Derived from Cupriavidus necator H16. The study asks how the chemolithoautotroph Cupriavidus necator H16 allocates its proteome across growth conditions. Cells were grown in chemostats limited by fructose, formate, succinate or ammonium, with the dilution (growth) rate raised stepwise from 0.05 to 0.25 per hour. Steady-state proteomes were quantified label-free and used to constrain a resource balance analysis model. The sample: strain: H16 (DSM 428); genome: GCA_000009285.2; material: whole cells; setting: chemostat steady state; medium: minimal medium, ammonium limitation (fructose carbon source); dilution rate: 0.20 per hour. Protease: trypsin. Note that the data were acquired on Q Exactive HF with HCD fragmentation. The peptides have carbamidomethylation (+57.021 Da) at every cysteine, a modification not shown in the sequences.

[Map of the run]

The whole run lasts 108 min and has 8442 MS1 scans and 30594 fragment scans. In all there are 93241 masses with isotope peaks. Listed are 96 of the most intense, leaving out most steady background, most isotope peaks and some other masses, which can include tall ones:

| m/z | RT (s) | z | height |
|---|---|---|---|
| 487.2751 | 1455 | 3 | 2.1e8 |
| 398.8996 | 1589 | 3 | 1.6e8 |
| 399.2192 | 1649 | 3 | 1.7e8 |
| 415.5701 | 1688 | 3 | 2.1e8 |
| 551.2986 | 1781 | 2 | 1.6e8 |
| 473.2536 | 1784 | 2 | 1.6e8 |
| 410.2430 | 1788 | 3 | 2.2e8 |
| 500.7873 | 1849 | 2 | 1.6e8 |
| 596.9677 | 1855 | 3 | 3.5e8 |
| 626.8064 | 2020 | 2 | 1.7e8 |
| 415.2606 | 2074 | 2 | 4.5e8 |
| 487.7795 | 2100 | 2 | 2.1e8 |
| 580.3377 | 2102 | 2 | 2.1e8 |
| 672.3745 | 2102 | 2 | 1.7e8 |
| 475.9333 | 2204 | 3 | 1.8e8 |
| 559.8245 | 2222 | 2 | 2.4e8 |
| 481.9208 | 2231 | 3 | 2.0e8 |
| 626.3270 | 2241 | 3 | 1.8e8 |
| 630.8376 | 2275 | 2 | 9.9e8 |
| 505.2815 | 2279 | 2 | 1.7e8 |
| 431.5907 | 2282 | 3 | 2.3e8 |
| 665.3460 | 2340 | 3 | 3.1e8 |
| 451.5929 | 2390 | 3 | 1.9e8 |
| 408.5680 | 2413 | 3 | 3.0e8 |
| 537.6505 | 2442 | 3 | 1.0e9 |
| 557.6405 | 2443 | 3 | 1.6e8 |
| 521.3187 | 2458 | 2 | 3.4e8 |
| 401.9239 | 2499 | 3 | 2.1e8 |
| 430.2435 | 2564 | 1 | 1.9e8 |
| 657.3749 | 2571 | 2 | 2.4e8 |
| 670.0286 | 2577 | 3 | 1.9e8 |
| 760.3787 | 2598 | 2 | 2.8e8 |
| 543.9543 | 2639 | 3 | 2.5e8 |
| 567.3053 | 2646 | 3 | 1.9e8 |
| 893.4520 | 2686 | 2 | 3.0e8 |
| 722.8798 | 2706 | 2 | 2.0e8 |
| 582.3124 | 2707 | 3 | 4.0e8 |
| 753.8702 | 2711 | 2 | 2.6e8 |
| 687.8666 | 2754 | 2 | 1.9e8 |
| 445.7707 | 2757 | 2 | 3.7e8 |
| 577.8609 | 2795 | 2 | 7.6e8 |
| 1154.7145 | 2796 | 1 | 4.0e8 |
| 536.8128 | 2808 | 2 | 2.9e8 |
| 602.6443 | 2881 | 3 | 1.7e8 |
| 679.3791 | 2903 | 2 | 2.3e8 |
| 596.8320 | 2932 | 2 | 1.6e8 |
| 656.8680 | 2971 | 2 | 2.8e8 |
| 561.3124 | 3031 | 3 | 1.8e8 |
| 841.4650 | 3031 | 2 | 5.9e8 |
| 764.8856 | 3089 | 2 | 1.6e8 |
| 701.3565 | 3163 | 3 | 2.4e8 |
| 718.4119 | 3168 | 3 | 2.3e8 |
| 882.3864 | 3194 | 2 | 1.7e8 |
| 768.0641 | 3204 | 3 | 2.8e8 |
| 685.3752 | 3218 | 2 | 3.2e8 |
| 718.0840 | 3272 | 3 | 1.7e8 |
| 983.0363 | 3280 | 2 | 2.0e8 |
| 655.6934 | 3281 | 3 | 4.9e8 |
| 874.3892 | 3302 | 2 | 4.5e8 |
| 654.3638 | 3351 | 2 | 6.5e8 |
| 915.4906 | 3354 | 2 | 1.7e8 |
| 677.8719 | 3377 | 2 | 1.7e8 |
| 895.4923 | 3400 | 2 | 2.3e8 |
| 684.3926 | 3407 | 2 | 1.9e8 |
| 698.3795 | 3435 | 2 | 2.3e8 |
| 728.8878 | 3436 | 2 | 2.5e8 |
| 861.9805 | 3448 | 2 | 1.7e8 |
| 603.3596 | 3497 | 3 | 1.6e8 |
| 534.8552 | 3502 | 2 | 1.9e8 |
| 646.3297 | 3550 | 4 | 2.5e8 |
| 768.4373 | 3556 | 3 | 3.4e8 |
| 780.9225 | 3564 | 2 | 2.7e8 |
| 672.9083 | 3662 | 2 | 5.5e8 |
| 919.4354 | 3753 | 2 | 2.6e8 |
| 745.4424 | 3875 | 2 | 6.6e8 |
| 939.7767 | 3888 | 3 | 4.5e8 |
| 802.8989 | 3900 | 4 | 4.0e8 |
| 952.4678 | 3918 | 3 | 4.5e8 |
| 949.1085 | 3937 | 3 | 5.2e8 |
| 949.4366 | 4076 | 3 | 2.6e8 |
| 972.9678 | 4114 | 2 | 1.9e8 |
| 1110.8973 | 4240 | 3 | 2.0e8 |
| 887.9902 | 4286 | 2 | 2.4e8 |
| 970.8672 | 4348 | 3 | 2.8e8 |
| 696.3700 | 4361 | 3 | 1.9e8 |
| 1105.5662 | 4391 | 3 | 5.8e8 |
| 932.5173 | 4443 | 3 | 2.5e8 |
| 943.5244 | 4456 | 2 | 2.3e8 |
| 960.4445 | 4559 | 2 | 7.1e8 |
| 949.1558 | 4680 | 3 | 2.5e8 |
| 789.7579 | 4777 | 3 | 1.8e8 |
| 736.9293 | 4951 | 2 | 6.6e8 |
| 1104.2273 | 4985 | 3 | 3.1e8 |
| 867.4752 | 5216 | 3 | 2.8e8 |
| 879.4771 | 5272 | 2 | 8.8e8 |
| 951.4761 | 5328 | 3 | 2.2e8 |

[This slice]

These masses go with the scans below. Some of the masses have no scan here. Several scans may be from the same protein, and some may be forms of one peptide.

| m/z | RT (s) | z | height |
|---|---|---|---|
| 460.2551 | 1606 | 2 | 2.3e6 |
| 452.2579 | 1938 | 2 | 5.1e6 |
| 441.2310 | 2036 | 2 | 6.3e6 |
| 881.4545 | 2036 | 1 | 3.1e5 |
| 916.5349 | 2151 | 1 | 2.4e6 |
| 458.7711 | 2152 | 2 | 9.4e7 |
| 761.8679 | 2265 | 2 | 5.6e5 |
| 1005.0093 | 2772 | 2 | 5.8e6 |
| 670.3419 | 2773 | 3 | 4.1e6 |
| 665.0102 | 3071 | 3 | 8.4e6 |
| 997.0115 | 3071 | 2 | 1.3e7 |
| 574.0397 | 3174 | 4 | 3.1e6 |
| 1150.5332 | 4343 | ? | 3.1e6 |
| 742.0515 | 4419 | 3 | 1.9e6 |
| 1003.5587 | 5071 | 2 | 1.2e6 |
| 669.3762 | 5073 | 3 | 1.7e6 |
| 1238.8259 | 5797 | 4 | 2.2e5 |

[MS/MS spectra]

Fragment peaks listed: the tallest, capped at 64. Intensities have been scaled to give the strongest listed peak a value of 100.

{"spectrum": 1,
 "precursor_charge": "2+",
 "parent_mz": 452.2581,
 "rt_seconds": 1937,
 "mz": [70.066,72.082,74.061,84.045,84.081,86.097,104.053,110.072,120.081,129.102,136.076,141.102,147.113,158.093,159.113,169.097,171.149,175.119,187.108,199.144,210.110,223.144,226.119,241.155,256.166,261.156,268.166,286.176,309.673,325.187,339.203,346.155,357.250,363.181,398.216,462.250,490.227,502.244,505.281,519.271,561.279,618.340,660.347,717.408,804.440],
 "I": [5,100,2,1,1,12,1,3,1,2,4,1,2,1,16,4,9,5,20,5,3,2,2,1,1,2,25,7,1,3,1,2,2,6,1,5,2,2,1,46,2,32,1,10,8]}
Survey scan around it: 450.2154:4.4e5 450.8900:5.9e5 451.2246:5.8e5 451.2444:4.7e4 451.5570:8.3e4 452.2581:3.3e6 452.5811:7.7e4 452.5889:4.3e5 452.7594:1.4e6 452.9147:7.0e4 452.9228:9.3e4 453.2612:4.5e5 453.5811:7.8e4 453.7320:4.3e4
First choice: VSVVGVGMR
Estimated confidence: high
From: Aspartokinase (lysC, Q0KCA5)
Assigned peaks: y1 175.119, y3 363.181, y4 462.250, y5 519.271, y6 618.340, y6^2+ 309.673, y7 717.408, y8 804.440, b2 187.108, b3 286.176, y1-17 158.093, y3-17 346.155, y5-17 502.244, b2-18 169.097, b3-18 268.166, a2 159.113, internal VV-28 171.149, internal VV 199.144, internal VVG 256.166, imm(V) 72.082, imm(M) 104.053

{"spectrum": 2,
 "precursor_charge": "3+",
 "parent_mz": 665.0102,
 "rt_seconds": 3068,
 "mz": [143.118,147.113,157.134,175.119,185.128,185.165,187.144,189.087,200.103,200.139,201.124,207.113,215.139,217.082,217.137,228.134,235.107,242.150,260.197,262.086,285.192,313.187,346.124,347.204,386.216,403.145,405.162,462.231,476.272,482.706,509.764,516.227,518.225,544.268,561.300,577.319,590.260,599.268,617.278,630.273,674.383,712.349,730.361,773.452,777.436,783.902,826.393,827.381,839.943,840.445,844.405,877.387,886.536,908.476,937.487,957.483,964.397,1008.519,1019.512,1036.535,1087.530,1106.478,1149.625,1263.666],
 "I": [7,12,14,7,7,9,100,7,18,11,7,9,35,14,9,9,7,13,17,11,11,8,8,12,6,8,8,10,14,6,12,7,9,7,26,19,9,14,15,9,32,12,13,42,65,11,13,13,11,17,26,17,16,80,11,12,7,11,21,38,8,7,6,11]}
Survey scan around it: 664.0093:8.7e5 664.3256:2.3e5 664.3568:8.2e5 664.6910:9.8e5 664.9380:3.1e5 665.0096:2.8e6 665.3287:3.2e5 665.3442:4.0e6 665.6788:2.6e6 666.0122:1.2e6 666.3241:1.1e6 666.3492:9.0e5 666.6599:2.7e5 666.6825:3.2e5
First choice: TLSEEGINIQMISTSEIK
Estimated confidence: high
From: Aspartokinase (lysC, Q0KCA5)
Assigned peaks: y1 147.113, y2 260.197, y4 476.272, y5 577.319, y7 777.436, y8 908.476, y9 1036.535, y10 1149.625, y11 1263.666, b2 215.139, b6 617.278, b7 730.361, b8 844.405, b9 957.483, y9-17 1019.512, y9-18^2+ 509.764, y17-18^2+ 937.487, b6-18 599.268, b7-18 712.349, b8-18 826.393, b8-17 827.381, a2 187.144, internal ST 189.087, internal IN-28 200.139, internal LS 201.124, internal SE 217.082, internal IN 228.134, internal IQ 242.150, internal SEE 346.124, internal SEEG 403.145, internal STSE 405.162

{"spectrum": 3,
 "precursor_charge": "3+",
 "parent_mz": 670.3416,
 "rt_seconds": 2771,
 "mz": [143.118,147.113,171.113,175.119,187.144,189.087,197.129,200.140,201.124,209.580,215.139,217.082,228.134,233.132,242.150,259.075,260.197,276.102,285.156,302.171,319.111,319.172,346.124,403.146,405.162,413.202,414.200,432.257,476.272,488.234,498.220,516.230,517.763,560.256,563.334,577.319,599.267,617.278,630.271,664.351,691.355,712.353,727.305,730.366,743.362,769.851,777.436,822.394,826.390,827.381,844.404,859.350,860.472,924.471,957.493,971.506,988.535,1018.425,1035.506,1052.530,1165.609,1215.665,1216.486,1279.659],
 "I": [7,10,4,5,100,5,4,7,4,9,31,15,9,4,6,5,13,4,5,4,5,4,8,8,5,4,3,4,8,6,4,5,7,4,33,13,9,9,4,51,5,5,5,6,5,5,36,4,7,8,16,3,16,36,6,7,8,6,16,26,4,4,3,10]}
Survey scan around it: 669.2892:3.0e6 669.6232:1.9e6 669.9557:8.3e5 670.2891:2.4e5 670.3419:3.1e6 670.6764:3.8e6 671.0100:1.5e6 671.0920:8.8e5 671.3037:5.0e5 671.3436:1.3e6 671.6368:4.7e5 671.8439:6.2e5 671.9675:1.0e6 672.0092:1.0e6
Relative to scan 2, the neutral mass is about 15.99 Da heavier. Shared peaks include scan 2's b7, b8, b9, y1, y2, y4, y5 and y7. Moved by the same mass: that scan's y8 to 924.471, y9 to 1052.530, y10 to 1165.609, y11 to 1279.659.
First choice: TLSEEGINIQM(+15.99)ISTSEIK
Estimated confidence: high
From: Aspartokinase (lysC, Q0KCA5)
Assigned peaks: y1 147.113, y2 260.197, y4 476.272, y5 577.319, y6 664.351, y7 777.436, y8 924.471, y9 1052.530, y10 1165.609, y11 1279.659, b2 215.139, b3 302.171, b5 560.256, b6 617.278, b7 730.366, b8 844.404, b9 957.493, y8-64 860.472, y9-64 988.535, y9-17 1035.506, y9-18^2+ 517.763, y11-64 1215.665, b2-18 197.129, b4-18 413.202, b6-18 599.267, b7-18 712.353, b8-18 826.390, b8-17 827.381, a2 187.144, internal GI-28 143.118, internal GI 171.113, internal ST 189.087, internal IN-28 200.140, internal LS 201.124, internal SE 217.082, internal IN 228.134, internal IQ 242.150, internal QM(+15.99) 276.102, internal GIN 285.156, internal SEE 346.124, internal SEEG 403.146, internal STSE 405.162, internal EGIN 414.200

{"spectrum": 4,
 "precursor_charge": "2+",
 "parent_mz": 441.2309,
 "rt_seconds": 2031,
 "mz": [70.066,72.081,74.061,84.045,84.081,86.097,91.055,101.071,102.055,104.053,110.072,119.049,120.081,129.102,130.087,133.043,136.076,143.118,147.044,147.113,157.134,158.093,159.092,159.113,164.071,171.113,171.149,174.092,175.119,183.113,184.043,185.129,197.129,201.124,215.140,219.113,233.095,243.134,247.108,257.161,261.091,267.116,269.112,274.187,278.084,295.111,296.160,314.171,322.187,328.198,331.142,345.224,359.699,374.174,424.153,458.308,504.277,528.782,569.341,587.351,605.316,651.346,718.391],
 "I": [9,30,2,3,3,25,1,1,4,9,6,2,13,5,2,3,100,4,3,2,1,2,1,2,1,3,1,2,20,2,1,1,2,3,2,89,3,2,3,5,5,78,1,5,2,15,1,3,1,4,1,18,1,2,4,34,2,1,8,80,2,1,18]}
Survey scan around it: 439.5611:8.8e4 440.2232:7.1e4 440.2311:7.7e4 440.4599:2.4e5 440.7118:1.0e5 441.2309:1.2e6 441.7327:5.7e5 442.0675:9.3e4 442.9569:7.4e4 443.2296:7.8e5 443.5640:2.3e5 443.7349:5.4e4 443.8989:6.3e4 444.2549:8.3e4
First choice: YMELAVR
Estimated confidence: high
From: Aspartokinase (lysC, Q0KCA5)
Assigned peaks: y1 175.119, y2 274.187, y3 345.224, y4 458.308, y5 587.351, y6 718.391, y6^2+ 359.699, b2 295.111, b3 424.153, y1-17 158.093, y2-17 257.161, y3-17 328.198, y5-18 569.341, a2 267.116, internal AV-28 143.118, internal LA-28 157.134, internal AV 171.113, internal LA 185.129, internal EL-28 215.140, internal ME-28 233.095, internal EL 243.134, internal ME 261.091, internal ELA-18 296.160, internal ELA 314.171, internal MEL 374.174, imm(V) 72.081, imm(E-18) 84.045, imm(L/I) 86.097, imm(E) 102.055, imm(M) 104.053, imm(Y) 136.076

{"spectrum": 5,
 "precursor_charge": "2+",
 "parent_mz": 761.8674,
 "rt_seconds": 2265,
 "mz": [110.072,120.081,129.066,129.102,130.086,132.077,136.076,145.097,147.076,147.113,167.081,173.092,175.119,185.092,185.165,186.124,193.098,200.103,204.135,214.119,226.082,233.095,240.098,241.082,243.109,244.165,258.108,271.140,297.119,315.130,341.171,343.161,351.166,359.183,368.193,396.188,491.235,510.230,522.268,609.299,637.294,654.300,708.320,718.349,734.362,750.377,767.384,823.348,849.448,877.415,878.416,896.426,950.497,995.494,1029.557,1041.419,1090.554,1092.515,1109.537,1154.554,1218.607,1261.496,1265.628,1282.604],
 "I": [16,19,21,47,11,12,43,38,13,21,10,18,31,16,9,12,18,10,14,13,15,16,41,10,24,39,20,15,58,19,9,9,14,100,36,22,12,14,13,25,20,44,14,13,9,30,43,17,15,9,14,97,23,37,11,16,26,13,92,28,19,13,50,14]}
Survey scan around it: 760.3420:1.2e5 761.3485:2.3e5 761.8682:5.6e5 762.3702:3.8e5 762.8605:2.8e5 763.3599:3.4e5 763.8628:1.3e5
First choice: unknown

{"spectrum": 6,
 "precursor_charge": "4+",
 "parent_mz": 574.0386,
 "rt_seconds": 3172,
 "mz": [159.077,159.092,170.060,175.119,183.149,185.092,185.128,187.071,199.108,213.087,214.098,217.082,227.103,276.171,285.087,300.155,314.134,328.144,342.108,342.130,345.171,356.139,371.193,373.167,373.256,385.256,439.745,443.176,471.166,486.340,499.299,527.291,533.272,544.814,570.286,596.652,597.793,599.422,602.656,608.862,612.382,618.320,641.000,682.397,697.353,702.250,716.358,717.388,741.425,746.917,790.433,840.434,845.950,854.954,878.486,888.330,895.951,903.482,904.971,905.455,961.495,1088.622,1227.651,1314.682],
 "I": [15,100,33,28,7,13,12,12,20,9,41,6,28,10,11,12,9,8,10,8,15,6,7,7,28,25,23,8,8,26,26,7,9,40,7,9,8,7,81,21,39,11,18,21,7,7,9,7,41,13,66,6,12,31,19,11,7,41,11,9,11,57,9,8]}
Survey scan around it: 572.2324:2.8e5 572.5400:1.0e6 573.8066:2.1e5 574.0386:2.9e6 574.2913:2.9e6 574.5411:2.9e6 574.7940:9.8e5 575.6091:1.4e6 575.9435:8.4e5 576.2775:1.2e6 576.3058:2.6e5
First choice: WWDPESEFKPLHELNPLR
Estimated confidence: high
From: Ubiquinone biosynthesis O-methyltransferase (ubiG, Q0KDI7)
Assigned peaks: y1 175.119, y3 385.256, y4 499.299, y5 612.382, y6 741.425, y7 878.486, y7^2+ 439.745, y9 1088.622, y9^2+ 544.814, y10^2+ 608.862, y11^2+ 682.397, y12^2+ 746.917, y13^2+ 790.433, y13^3+ 527.291, y14^2+ 854.954, y15^2+ 903.482, y15^3+ 602.656, y16^3+ 641.000, b2 373.167, y14-18^2+ 845.950, a2 345.171, internal DP-28 185.092, internal PE-28 199.108, internal DP 213.087, internal ES 217.082, internal PE 227.103, internal FK 276.171, internal PES 314.134, internal DPE 342.130, internal PESE 443.176, imm(W) 159.092

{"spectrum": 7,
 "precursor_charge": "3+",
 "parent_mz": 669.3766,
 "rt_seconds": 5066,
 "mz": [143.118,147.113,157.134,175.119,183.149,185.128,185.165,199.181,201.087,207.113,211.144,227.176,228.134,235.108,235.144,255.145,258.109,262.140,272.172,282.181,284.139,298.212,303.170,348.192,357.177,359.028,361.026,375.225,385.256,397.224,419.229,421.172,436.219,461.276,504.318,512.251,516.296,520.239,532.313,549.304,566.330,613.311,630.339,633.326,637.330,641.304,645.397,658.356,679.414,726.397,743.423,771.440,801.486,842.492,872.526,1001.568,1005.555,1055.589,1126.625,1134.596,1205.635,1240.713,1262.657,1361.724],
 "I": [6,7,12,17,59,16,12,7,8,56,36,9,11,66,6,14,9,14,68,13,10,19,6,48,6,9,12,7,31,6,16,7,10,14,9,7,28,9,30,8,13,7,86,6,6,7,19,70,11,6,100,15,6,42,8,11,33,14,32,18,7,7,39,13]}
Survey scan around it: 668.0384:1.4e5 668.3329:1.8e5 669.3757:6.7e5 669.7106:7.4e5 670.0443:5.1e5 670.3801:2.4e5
First choice: AYLLAIVGAEYVLNMLPR
Estimated confidence: high
From: Ubiquinone biosynthesis O-methyltransferase (ubiG, Q0KDI7)
Assigned peaks: y1 175.119, y2 272.172, y3 385.256, y4 516.296, y5 630.339, y6 743.423, y7 842.492, y8 1005.555, y9 1134.596, y10 1205.635, y11 1262.657, y12 1361.724, b2 235.108, b3 348.192, b4 461.276, b5 532.313, b6 645.397, b8 801.486, b9 872.526, b10 1001.568, y2-17 255.145, y5-17 613.311, y6-17 726.397, a2 207.113, a5 504.318, internal LA-28 157.134, internal LP-28 183.149, internal LA 185.128, internal LL-28 199.181, internal AE 201.087, internal LP 211.144, internal LL 227.176, internal LN 228.134, internal GAE 258.109, internal LLA 298.212, internal VGAE 357.177, internal GAEY 421.172

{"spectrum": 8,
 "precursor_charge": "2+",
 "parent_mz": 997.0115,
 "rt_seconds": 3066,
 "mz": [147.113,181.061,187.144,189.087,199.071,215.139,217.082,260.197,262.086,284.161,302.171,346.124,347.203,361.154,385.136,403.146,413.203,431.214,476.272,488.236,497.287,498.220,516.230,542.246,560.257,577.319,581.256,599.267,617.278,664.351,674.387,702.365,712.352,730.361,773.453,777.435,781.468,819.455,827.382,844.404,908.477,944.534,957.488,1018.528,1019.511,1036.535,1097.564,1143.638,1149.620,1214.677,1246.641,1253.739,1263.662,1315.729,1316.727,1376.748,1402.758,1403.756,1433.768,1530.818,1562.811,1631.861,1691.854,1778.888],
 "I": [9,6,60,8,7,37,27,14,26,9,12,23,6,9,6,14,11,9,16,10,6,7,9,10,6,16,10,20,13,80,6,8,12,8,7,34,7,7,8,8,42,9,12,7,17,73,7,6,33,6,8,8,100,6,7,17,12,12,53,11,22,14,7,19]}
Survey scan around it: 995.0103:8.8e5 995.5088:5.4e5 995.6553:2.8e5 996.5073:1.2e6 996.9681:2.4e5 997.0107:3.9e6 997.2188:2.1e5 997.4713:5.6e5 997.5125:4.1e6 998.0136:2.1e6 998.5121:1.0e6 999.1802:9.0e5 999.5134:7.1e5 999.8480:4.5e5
The same neutral mass as scan 2, in a different charge state and at about the same time. Recurring here: scan 2's y2, y4, y5, y7, y8, y9, y10 and y11.
First choice: TLSEEGINIQMISTSEIK
Estimated confidence: high
From: Aspartokinase (lysC, Q0KCA5)
Assigned peaks: y1 147.113, y2 260.197, y4 476.272, y5 577.319, y6 664.351, y7 777.435, y8 908.477, y9 1036.535, y10 1149.620, y11 1263.662, y12 1376.748, y13 1433.768, y14 1562.811, y15 1691.854, y16 1778.888, b2 215.139, b3 302.171, b4 431.214, b5 560.257, b6 617.278, b7 730.361, b8 844.404, b9 957.488, y9-18 1018.528, y9-17 1019.511, y11-17 1246.641, b3-18 284.161, b4-18 413.203, b5-18 542.246, b6-18 599.267, b7-18 712.352, b8-17 827.382, a2 187.144, a7 702.365, internal ST 189.087, internal SE-18 199.071, internal SE 217.082, internal SEE 346.124, internal SEEG 403.146

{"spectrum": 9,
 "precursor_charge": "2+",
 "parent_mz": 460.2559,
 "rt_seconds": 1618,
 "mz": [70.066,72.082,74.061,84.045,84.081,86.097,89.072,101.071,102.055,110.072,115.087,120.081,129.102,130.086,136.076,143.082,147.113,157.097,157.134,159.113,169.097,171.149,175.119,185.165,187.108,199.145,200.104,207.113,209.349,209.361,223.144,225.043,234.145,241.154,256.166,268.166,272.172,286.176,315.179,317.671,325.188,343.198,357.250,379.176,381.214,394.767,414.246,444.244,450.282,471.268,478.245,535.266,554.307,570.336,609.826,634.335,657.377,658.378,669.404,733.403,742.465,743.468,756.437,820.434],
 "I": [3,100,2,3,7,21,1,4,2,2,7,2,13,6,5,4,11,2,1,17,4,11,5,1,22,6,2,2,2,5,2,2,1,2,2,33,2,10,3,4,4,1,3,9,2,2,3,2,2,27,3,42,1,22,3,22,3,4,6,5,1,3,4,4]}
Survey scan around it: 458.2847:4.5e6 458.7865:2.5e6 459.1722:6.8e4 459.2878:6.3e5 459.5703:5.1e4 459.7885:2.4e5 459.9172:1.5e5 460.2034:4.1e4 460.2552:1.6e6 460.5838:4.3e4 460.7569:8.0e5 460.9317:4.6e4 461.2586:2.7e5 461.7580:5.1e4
Relative to scan 1, the neutral mass is about 16.00 Da heavier. Shared peaks include scan 1's b2, b3 and y1. Moved by the same mass, divided by the ion's charge: that scan's y3 to 379.176, y4 to 478.245, y5 to 535.266, y6 to 634.335, y6^2+ to 317.671.
First choice: VSVVGVGM(+15.99)R
Estimated confidence: high
From: Aspartokinase (lysC, Q0KCA5)
Assigned peaks: y1 175.119, y3 379.176, y4 478.245, y5 535.266, y6 634.335, y6^2+ 317.671, y7 733.403, y8 820.434, b2 187.108, b3 286.176, y3-64 315.179, y4-64 414.246, y5-64 471.268, y6-64 570.336, y7-64 669.404, y8-64 756.437, b2-18 169.097, b3-18 268.166, a2 159.113, internal VG-28 129.102, internal VG 157.097, internal VV-28 171.149, internal VV 199.145, internal VVG 256.166, internal SVVG 343.198, imm(V) 72.082

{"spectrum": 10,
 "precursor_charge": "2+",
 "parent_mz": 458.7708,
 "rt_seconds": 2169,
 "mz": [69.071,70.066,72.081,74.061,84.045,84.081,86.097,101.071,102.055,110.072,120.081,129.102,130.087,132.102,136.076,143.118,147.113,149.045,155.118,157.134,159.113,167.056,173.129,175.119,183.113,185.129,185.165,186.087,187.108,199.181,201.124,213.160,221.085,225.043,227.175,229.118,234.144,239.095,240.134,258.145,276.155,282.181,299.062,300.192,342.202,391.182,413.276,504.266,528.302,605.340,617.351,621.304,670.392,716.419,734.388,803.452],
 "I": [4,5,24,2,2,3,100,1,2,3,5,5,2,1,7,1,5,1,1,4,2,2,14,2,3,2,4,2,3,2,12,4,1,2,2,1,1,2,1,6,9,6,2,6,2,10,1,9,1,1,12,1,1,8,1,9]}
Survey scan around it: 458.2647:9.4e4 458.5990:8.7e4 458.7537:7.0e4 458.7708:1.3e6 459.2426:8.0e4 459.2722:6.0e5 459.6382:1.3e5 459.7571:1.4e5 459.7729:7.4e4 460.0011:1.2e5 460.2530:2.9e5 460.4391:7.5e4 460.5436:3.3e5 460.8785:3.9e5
First choice: ISVLIDEK
Estimated confidence: high
From: Aspartokinase (lysC, Q0KCA5)
Assigned peaks: y1 147.113, y2 276.155, y3 391.182, y4 504.266, y5 617.351, y6 716.419, y7 803.452, b2 201.124, b3 300.192, b4 413.276, y1-18 129.102, y1-17 130.087, y2-18 258.145, b2-18 183.113, b3-18 282.181, a2 173.129, internal SV-28 159.113, internal VL-28 185.165, internal SV 187.108, internal LI-28 199.181, internal VL 213.160, internal LI 227.175, internal ID 229.118, internal LID 342.202, imm(V) 72.081, imm(E-18) 84.045, imm(K-17) 84.081, imm(L/I) 86.097, imm(E) 102.055

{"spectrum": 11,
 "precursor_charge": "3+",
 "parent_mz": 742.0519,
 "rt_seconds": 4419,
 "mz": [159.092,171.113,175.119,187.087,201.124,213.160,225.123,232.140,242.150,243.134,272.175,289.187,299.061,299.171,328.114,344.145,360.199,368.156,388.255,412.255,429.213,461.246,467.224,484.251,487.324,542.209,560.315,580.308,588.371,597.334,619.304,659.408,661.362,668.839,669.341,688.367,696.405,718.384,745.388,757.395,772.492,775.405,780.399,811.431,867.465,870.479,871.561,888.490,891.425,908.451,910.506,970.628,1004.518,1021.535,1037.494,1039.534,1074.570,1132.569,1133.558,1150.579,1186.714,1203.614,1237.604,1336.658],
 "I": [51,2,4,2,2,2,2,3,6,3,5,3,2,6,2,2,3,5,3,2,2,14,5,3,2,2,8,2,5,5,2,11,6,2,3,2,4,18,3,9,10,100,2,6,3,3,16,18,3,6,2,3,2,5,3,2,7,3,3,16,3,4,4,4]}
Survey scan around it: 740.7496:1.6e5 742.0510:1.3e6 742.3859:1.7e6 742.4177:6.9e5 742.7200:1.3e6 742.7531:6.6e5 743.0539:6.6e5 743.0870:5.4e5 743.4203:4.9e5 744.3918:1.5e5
First choice: LQGLFEGYLEWLGGTVTQGR
Estimated confidence: high
From: TetR/AcrR family transcriptional regulator (H16_B1673, Q0K0L6)
Assigned peaks: y1 175.119, y2 232.140, y3 360.199, y4 461.246, y5 560.315, y6 661.362, y7 718.384, y8 775.405, y9 888.490, y10 1074.570, y11 1203.614, b2 242.150, b3 299.171, b4 412.255, b6 688.367, b7 745.388, b8 908.451, b9 1021.535, b10 1150.579, b11 1336.658, y8-18 757.395, y9-18 870.479, b2-17 225.123, b8-17 891.425, b9-17 1004.518, b10-18 1132.569, b10-17 1133.558, internal GL 171.113, internal TV 201.124, internal LE 243.134, internal LEW 429.213, imm(W) 159.092

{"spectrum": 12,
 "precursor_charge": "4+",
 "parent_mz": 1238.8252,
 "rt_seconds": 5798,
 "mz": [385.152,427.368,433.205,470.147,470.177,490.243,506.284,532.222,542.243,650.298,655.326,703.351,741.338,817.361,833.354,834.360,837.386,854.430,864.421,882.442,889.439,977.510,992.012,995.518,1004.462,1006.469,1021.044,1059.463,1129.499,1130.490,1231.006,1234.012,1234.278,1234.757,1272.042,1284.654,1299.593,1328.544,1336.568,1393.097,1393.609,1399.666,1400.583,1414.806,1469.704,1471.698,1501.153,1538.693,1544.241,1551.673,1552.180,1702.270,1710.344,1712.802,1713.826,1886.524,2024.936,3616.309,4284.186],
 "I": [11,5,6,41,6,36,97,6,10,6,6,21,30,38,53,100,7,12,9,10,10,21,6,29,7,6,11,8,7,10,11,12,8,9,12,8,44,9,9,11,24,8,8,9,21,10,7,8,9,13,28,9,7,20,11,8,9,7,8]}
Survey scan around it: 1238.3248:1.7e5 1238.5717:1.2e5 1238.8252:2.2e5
First choice: unknown

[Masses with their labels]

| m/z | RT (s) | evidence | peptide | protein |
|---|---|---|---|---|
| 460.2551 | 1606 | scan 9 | VSVVGVGM(+15.99)R | lysC |
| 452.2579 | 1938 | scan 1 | VSVVGVGMR | lysC |
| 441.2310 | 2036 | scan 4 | YMELAVR | lysC |
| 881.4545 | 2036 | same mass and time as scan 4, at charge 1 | YMELAVR | lysC |
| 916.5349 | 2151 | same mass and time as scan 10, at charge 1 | ISVLIDEK | lysC |
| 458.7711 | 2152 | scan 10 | ISVLIDEK | lysC |
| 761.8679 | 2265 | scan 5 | unknown | - |
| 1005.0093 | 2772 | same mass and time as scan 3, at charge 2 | TLSEEGINIQM(+15.99)ISTSEIK | lysC |
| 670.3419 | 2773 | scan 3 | TLSEEGINIQM(+15.99)ISTSEIK | lysC |
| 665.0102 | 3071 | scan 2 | TLSEEGINIQMISTSEIK | lysC |
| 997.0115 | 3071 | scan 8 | TLSEEGINIQMISTSEIK | lysC |
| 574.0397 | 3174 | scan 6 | WWDPESEFKPLHELNPLR | ubiG |
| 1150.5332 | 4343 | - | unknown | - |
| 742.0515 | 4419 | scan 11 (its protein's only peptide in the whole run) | LQGLFEGYLEWLGGTVTQGR | TetR/AcrR family transcriptional regulator (Q0K0L6) (rests on one peptide) |
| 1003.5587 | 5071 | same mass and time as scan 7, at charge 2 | AYLLAIVGAEYVLNMLPR | ubiG |
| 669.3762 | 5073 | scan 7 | AYLLAIVGAEYVLNMLPR | ubiG |
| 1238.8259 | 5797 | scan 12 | unknown | - |

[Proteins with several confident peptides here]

- Scans 1, 2, 3, 4, 8, 9 and 10: 4 peptides of Aspartokinase (lysC, Q0KCA5). These scans cover residues 353-361 and 373-405 of its 416 residues.
- Scans 6 and 7: 2 peptides of Ubiquinone biosynthesis O-methyltransferase (ubiG, Q0KDI7). These scans cover residues 38-55 and 176-193 of its 252 residues.